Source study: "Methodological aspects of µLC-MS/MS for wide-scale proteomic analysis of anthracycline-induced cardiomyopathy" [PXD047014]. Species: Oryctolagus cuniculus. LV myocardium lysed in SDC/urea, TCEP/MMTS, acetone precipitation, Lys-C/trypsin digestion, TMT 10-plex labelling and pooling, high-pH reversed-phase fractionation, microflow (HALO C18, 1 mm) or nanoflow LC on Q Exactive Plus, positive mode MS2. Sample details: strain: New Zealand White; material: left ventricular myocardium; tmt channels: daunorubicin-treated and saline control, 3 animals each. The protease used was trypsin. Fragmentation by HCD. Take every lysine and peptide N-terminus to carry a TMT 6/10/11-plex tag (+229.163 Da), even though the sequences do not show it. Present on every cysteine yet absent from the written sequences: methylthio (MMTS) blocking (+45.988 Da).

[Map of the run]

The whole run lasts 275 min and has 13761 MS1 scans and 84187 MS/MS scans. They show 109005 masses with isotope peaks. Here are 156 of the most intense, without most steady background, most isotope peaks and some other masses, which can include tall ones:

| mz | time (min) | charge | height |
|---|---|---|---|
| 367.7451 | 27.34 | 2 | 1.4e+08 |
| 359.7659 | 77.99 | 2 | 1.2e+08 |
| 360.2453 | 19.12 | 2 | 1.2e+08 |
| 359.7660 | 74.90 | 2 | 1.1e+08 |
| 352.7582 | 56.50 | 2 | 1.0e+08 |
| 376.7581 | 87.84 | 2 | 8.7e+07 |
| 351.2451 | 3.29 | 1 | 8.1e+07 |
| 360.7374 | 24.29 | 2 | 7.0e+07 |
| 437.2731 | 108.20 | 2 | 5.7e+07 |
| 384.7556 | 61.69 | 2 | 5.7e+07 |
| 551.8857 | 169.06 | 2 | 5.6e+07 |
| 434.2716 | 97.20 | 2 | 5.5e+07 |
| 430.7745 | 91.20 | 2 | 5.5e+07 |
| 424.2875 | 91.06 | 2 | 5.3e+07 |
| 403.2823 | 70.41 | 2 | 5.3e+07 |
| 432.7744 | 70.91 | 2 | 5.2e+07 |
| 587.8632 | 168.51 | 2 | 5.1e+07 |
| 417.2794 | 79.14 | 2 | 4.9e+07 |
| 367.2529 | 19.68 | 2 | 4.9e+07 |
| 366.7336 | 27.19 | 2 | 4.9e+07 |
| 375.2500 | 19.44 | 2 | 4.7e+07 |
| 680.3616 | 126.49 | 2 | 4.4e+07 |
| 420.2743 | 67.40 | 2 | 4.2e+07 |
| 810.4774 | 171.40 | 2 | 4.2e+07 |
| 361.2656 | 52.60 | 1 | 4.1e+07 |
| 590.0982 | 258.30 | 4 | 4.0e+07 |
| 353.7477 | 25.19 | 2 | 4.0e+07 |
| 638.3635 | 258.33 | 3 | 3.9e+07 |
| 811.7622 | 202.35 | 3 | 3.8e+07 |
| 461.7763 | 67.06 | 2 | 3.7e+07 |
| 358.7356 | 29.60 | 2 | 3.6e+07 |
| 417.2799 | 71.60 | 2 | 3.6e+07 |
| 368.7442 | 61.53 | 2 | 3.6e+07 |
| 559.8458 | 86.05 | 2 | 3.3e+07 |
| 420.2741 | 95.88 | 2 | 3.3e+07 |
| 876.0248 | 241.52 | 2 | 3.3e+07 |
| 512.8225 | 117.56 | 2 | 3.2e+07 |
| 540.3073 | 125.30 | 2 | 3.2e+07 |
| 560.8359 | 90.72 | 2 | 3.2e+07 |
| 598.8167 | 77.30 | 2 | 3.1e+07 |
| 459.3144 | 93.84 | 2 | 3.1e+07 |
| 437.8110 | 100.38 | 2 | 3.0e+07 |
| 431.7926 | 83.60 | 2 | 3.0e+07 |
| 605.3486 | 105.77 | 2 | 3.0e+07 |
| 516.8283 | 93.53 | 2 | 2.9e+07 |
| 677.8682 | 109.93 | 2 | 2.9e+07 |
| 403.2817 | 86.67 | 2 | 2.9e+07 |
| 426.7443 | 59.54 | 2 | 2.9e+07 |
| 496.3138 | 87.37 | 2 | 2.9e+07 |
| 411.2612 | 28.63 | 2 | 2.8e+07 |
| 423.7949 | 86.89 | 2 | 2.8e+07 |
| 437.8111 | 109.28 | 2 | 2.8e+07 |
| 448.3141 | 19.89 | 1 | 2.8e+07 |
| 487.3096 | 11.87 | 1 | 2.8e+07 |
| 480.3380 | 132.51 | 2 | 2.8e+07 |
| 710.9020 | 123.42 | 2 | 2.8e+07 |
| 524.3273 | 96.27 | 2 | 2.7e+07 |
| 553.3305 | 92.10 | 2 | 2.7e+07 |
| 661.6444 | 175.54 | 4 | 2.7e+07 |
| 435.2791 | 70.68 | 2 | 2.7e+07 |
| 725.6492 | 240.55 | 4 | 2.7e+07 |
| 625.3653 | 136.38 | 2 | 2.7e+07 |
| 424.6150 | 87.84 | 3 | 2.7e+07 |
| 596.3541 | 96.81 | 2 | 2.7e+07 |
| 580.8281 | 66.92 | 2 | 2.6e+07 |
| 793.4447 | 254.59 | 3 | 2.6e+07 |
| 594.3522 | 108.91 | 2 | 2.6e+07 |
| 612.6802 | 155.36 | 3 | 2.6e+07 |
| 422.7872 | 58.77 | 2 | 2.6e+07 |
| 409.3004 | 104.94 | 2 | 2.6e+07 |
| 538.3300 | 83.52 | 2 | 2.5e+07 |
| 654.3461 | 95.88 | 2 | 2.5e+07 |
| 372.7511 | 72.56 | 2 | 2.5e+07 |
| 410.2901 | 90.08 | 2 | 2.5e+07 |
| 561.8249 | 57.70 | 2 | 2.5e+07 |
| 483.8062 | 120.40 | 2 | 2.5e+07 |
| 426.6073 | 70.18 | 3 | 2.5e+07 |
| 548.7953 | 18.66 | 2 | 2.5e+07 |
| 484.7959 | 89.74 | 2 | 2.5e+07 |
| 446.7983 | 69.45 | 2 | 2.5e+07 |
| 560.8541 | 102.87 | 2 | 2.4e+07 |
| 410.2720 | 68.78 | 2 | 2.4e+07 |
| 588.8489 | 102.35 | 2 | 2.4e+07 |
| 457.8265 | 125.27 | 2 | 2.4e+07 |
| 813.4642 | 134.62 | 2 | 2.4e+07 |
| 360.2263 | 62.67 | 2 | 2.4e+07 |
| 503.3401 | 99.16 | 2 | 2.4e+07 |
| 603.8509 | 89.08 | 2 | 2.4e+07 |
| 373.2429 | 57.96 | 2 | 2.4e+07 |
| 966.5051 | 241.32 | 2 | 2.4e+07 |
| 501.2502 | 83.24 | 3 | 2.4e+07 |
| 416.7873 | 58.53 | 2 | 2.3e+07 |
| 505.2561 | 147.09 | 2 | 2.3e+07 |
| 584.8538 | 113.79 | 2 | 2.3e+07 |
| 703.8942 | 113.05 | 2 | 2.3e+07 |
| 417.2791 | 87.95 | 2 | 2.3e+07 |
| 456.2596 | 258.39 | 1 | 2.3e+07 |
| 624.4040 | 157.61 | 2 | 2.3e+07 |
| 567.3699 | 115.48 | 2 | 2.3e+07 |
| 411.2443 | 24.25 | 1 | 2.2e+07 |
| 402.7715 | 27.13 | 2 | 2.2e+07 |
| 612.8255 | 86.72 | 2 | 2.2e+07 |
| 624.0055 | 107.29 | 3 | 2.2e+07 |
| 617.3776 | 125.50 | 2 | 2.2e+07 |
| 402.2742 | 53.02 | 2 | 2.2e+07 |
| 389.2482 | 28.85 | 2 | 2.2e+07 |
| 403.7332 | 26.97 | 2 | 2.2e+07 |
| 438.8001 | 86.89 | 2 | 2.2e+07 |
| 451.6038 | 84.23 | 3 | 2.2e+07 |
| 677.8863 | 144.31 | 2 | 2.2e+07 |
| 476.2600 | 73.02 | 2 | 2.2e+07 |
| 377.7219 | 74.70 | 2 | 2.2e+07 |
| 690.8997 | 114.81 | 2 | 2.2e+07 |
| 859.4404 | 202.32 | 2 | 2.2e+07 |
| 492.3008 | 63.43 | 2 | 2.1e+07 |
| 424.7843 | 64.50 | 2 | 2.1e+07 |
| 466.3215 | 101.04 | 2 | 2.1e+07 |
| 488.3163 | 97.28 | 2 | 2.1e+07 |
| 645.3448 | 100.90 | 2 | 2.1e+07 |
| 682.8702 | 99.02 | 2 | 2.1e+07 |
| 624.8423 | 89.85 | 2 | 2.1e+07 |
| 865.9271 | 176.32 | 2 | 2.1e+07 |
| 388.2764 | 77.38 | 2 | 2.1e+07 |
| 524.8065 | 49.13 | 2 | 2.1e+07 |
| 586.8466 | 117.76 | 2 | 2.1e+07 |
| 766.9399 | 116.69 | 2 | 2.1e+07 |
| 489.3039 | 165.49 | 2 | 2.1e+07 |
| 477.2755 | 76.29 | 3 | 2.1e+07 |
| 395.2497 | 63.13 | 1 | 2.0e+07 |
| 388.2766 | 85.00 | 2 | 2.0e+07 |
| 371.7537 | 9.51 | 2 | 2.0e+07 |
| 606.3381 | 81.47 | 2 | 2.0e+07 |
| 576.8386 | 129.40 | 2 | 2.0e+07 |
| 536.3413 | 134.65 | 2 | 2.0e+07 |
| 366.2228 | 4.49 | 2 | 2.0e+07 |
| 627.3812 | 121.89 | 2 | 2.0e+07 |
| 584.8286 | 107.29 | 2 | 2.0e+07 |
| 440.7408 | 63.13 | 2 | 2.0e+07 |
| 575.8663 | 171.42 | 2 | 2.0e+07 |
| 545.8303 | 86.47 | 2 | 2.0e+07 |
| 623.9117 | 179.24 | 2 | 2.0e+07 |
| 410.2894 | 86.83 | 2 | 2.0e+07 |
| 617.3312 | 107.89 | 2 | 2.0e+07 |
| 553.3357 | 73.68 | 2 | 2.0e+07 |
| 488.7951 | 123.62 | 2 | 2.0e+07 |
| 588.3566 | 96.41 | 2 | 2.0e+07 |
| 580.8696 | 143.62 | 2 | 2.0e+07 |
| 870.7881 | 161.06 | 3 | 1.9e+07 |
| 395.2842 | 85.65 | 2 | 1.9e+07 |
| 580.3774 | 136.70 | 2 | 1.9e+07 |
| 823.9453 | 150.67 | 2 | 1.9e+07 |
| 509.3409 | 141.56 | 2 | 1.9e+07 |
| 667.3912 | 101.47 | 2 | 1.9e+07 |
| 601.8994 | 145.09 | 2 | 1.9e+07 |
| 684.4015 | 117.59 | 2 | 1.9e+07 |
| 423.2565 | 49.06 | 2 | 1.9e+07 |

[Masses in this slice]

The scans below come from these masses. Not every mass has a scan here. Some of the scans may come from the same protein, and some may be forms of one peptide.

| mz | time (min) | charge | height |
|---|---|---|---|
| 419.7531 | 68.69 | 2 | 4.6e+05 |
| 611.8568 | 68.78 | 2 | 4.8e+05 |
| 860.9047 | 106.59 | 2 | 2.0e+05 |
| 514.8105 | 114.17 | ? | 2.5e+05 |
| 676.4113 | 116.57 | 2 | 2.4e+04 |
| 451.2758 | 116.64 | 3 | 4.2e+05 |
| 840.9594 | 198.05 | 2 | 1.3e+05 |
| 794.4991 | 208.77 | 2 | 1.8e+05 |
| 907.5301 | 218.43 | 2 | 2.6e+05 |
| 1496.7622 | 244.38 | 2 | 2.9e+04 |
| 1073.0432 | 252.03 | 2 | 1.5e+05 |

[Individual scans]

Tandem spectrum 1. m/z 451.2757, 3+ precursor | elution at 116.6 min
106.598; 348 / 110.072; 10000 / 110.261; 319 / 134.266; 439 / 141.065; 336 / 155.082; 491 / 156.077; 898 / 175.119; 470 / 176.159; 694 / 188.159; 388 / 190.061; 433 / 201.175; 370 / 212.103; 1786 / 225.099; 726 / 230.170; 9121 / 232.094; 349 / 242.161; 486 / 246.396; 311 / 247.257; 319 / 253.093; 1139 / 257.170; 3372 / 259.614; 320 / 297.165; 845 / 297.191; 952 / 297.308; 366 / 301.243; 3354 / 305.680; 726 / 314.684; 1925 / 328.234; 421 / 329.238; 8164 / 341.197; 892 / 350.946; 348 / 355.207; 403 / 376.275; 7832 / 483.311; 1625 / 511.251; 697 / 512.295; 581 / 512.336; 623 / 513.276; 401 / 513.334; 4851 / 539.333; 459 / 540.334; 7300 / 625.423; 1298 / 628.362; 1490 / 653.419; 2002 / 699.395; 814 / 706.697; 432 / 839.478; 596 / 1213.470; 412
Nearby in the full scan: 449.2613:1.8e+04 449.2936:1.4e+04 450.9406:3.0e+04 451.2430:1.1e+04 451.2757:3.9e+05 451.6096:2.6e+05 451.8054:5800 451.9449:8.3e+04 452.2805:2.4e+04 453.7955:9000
Matches: {"VPGGLADHK": "almost certain, 99%"}
Source protein: Decorin (DCN, Q28888)
Peak annotations: 376.275 [y1]; 513.334 [y2]; 257.170 [y2++]; 628.362 [y3]; 314.684 [y3++]; 699.395 [y4]; 512.295 [y8++]; 329.238 [b1]; 483.311 [b3]; 540.334 [b4]; 653.419 [b5]; 839.478 [b7]; 305.680 [y3-H2O++]; 341.197 [y4-H2O++]; 301.243 [a1]; 512.336 [a4]; 625.423 [a5]; 155.082 [internal PG]; 212.103 [internal PGG]; 225.099 [internal DH-CO]; 253.093 [internal DH]; 511.251 [internal PGGLAD]; 110.072 [imm(H)]; 230.170 [intact tag]

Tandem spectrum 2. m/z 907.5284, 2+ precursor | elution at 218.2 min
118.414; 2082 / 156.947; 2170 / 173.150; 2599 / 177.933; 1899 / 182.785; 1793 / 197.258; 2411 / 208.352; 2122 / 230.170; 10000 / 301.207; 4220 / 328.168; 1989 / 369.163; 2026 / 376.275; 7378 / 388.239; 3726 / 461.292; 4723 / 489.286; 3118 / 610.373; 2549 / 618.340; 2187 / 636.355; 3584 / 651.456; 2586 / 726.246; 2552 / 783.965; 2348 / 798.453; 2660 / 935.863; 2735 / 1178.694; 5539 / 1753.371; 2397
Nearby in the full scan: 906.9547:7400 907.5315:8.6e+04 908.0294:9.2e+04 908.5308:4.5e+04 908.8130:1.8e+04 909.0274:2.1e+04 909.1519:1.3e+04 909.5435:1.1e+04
Matches: {"ASTFPGLLSTSFK": "almost certain, 99%"}
Source protein: Fibrinogen alpha chain (FGA, G1T0X2)
Peak annotations: 376.275 [y1]; 610.373 [y3]; 798.453 [y5]; 1178.694 [y9]; 301.207 [b1]; 388.239 [b2]; 489.286 [b3]; 636.355 [b4]; 618.340 [b4-H2O]; 461.292 [a3]; 230.170 [intact tag]

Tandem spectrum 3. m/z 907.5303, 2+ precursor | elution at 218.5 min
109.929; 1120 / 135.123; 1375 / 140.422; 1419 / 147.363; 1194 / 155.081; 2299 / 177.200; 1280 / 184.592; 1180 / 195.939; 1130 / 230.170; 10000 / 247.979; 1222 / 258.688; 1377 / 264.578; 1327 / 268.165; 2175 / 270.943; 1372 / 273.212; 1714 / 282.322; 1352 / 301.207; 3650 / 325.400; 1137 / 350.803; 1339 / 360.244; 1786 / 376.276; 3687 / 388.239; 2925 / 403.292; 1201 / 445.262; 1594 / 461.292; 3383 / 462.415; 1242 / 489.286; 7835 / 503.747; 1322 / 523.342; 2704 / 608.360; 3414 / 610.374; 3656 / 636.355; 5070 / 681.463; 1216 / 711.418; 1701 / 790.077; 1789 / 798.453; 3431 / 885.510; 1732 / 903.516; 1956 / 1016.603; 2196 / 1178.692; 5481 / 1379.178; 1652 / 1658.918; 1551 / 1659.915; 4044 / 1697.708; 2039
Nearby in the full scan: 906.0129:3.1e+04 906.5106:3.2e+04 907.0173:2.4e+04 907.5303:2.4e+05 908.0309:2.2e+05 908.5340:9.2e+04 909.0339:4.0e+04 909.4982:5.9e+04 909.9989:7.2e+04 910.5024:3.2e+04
Same precursor as scan 2 and at about the same time. Shared peaks include scan 2's b1, b2, b3, b4, y1, y3, y5 and y9.
Matches: {"ASTFPGLLSTSFK": "almost certain, 99%"}
Source protein: Fibrinogen alpha chain (FGA, G1T0X2)
Peak annotations: 376.276 [y1]; 523.342 [y2]; 610.374 [y3]; 711.418 [y4]; 798.453 [y5]; 1178.692 [y9]; 301.207 [b1]; 388.239 [b2]; 489.286 [b3]; 636.355 [b4]; 903.516 [b7]; 1016.603 [b8]; 885.510 [b7-H2O]; 273.212 [a1]; 360.244 [a2]; 461.292 [a3]; 608.360 [a4]; 155.081 [internal PG]; 268.165 [internal PGL]; 230.170 [intact tag]

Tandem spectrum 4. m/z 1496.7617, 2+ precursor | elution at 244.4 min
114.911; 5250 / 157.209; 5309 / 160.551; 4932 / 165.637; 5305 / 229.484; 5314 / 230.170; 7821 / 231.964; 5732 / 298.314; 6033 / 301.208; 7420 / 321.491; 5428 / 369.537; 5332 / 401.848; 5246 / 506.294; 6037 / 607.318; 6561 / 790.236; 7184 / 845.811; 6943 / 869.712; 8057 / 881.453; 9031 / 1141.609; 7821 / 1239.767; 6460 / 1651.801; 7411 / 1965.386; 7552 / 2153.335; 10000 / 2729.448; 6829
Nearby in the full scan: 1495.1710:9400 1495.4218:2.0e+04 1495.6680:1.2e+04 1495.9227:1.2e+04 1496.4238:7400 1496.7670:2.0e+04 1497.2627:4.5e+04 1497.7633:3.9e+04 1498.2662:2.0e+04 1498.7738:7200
Matches: {"ASYSGVSLFSNPVQYWEIQPSTFR": "about even, 60%"}
Source protein: Decorin (DCN, Q28888), if the peptide is right
Peak annotations: 607.318 [y5]; 301.208 [b1]; 881.453 [b7]; 1141.609 [b9]; 230.170 [intact tag]

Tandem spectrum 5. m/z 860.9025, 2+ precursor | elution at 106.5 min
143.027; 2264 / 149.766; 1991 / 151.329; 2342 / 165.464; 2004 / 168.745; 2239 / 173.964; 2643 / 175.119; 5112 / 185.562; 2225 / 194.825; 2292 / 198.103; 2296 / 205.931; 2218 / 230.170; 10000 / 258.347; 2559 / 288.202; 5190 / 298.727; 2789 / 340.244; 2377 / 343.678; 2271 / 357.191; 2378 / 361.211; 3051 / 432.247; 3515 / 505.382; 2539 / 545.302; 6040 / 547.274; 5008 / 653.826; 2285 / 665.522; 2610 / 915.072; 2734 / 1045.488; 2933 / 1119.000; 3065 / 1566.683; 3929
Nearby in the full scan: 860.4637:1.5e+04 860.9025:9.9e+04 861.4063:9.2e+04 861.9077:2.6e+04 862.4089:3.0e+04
Matches: {"MADEAGGEADQELR": "almost certain, 99%"}
Source protein: Fibrinogen alpha chain (FGA, G1T0X2)
Peak annotations: 175.119 [y1]; 288.202 [y2]; 545.302 [y4]; 1045.488 [y10]; 361.211 [b1]; 432.247 [b2]; 547.274 [b3]; 230.170 [intact tag]

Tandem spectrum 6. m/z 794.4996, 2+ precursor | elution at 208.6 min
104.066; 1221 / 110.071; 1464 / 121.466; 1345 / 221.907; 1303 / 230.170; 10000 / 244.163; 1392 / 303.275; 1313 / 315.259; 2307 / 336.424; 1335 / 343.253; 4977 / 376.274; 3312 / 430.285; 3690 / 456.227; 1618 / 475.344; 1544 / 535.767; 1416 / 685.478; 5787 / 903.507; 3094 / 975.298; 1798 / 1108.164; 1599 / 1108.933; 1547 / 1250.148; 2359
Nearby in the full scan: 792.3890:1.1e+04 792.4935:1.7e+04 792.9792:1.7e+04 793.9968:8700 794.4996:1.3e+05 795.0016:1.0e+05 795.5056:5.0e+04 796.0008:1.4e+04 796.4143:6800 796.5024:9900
Matches: {"ISPGAFTPLVK": "almost certain, 99%"}
Source protein: Decorin (DCN, Q28888)
Peak annotations: 376.274 [y1]; 475.344 [y2]; 685.478 [y4]; 343.253 [b1]; 430.285 [b2]; 903.507 [b7]; 315.259 [a1]; 230.170 [intact tag]

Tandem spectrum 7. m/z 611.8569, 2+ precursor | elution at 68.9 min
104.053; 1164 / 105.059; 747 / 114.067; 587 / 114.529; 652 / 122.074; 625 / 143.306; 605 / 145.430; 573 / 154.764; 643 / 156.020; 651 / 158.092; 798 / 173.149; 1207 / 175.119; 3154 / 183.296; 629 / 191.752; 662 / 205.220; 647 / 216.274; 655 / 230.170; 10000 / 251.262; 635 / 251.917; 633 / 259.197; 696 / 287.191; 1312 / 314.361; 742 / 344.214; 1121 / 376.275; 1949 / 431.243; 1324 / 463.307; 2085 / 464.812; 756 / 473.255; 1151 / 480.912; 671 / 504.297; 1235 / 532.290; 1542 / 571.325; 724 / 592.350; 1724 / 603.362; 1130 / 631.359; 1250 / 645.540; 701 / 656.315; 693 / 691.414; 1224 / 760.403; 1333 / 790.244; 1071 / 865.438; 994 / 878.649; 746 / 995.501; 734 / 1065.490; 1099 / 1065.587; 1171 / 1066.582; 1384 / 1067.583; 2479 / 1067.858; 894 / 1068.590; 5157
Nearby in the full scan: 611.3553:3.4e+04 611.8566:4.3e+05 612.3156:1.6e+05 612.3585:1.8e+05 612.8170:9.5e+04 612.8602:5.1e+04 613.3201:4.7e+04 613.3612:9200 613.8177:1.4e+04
Matches: {"GGSTVESK": "almost certain, 99%"}
Source protein: Fibrinogen alpha chain (FGA, G1T0X2)
Peak annotations: 376.275 [y1]; 463.307 [y2]; 592.350 [y3]; 691.414 [y4]; 287.191 [b1]; 344.214 [b2]; 431.243 [b3]; 532.290 [b4]; 631.359 [b5]; 760.403 [b6]; 259.197 [a1]; 504.297 [a4]; 603.362 [a5]; 230.170 [intact tag]

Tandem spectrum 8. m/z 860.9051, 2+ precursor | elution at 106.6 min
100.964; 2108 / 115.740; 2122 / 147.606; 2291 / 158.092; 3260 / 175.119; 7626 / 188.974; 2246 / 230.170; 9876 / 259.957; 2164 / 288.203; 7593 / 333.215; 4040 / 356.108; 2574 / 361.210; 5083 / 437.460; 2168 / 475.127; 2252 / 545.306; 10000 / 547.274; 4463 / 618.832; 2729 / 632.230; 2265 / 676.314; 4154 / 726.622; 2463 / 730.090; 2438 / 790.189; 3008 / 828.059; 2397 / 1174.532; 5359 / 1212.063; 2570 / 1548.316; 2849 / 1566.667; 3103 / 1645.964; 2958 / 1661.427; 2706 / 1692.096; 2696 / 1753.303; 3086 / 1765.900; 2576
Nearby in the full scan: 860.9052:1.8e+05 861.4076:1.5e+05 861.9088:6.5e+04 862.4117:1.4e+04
The same precursor as scan 5 and at about the same time. Recurring here: scan 5's b1, b3, y1, y2 and y4.
Matches: {"MADEAGGEADQELR": "highly likely, 90%"}
Source protein: Fibrinogen alpha chain (FGA, G1T0X2)
Peak annotations: 175.119 [y1]; 288.203 [y2]; 545.306 [y4]; 1174.532 [y11]; 361.210 [b1]; 547.274 [b3]; 676.314 [b4]; 158.092 [y1-NH3]; 333.215 [a1]; 230.170 [intact tag]

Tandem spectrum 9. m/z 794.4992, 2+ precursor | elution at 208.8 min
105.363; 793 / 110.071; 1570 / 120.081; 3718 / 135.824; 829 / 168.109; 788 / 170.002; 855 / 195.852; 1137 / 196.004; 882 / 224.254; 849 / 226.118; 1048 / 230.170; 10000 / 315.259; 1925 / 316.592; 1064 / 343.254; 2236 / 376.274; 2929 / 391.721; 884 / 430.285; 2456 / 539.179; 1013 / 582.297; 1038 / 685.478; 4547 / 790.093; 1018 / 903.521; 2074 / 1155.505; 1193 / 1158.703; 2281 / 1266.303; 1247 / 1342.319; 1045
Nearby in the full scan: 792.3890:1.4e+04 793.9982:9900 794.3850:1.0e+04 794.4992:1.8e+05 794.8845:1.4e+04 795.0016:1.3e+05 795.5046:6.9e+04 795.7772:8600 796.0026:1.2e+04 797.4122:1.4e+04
The same precursor as scan 6 and at about the same time. The peaks in common include scan 6's b1, b2, y1 and y4.
Matches: {"ISPGAFTPLVK": "highly likely, 90%"}
Source protein: Decorin (DCN, Q28888)
Peak annotations: 376.274 [y1]; 685.478 [y4]; 1158.703 [y9]; 343.254 [b1]; 430.285 [b2]; 315.259 [a1]; 226.118 [internal PGA]; 120.081 [imm(F)]; 230.170 [intact tag]

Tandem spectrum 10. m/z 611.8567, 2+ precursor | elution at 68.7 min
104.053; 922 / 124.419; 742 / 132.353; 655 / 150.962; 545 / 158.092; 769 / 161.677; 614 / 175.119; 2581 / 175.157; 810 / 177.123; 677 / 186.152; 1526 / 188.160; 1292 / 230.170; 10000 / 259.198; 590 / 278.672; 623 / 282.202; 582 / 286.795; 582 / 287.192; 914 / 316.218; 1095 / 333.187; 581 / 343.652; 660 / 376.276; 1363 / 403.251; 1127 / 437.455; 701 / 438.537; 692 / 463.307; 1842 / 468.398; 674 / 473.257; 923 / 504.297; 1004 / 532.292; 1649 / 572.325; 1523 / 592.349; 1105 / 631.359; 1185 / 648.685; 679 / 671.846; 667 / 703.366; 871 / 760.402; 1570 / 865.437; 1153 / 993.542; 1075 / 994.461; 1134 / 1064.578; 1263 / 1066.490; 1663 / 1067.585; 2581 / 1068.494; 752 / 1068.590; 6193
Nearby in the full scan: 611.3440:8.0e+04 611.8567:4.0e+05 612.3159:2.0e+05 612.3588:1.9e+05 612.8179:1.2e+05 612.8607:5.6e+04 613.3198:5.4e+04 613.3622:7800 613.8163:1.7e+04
The same precursor as scan 7 and at about the same time. Recurring here: that scan's b1, b4, b5, b6, y1, y2 and y3.
Matches: {"GGSTVESK": "almost certain, 98%"}
Source protein: Fibrinogen alpha chain (FGA, G1T0X2)
Peak annotations: 376.276 [y1]; 463.307 [y2]; 592.349 [y3]; 287.192 [b1]; 532.292 [b4]; 631.359 [b5]; 760.402 [b6]; 259.198 [a1]; 316.218 [a2]; 403.251 [a3]; 504.297 [a4]; 230.170 [intact tag]

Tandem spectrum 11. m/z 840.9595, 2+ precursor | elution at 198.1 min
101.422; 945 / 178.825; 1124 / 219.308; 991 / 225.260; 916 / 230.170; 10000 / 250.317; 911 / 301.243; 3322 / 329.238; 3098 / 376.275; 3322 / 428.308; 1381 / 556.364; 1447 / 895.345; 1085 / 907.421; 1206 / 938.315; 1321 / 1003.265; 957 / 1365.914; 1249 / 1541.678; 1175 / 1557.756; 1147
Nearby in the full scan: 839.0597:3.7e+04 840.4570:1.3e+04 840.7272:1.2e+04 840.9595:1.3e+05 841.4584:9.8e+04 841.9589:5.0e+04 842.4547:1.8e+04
Matches: {"VVQCSDLGLDK": "almost certain, 99%"}
Source protein: Decorin (DCN, Q28888)
Peak annotations: 376.275 [y1]; 329.238 [b1]; 428.308 [b2]; 556.364 [b3]; 907.421 [b6]; 301.243 [a1]; 230.170 [intact tag]

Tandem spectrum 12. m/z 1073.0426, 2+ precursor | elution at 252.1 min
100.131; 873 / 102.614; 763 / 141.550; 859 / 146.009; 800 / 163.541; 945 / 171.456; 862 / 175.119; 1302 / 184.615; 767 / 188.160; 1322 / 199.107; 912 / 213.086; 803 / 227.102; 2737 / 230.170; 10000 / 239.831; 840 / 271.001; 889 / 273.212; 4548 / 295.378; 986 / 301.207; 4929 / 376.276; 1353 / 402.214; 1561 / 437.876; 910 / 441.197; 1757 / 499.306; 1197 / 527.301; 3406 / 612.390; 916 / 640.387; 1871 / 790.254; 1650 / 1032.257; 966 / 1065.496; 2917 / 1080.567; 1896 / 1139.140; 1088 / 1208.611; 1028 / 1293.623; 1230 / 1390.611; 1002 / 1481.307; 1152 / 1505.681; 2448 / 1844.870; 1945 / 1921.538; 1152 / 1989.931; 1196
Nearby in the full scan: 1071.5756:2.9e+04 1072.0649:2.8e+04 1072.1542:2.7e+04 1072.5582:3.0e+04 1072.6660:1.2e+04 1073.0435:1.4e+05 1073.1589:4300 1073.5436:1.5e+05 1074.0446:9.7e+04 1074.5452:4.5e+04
Matches: {"APELPDLDMLGPVCPFR": "highly likely, 90%"}
Source protein: Decorin (DCN, Q28888)
Peak annotations: 175.119 [y1]; 1065.496 [y9]; 1293.623 [y11]; 1505.681 [y13]; 1844.870 [y16]; 301.207 [b1]; 527.301 [b3]; 640.387 [b4]; 1080.567 [b8]; 402.214 [y3-NH3]; 1390.611 [y12-H2O]; 273.212 [a1]; 499.306 [a3]; 612.390 [a4]; 199.107 [internal PE-CO]; 213.086 [internal PD]; 227.102 [internal PE]; 441.197 [internal PDLD]; 230.170 [intact tag]

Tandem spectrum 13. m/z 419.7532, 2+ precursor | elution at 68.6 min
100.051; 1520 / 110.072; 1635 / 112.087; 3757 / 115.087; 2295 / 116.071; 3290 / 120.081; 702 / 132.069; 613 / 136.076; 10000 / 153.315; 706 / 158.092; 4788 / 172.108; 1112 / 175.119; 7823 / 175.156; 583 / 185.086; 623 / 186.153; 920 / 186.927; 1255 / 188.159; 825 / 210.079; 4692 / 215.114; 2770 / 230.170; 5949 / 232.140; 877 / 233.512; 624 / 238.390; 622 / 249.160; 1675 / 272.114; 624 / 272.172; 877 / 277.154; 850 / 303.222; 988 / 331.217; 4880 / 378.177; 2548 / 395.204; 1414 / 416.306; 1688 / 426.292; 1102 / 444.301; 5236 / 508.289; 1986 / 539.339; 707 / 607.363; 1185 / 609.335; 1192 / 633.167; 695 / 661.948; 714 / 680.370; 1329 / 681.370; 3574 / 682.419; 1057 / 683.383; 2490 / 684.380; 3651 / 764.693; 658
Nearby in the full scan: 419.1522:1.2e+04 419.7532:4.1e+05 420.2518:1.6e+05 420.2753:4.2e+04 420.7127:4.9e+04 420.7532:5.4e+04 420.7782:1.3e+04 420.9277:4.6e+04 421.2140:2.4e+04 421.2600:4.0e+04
Matches: not identified

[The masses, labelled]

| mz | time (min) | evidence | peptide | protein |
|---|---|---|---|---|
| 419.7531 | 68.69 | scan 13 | unknown | - |
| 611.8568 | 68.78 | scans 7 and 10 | GGSTVESK | FGA |
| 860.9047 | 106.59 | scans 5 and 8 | MADEAGGEADQELR | FGA |
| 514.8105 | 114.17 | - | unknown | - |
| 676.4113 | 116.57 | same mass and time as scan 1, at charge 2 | VPGGLADHK | DCN |
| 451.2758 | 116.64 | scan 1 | VPGGLADHK | DCN |
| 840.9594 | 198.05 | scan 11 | VVQCSDLGLDK | DCN |
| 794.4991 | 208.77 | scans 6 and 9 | ISPGAFTPLVK | DCN |
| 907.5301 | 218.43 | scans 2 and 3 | ASTFPGLLSTSFK | FGA |
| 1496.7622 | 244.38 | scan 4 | ASYSGVSLFSNPVQYWEIQPSTFR (uncertain) | DCN, if the peptide is right |
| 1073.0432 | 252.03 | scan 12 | APELPDLDMLGPVCPFR | DCN |

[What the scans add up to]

- Scans 1, 6, 9, 11 and 12: 4 peptides of Decorin (DCN, Q28888). These scans cover residues 42-58, 65-75, 121-131 and 285-293 of its 360 residues. Scan 4 may belong here too.
- Scans 2, 3, 5, 7, 8 and 10: 3 peptides of Fibrinogen alpha chain (FGA, G1T0X2). These scans cover residues 473-485, 537-544 and 548-561 of its 813 residues.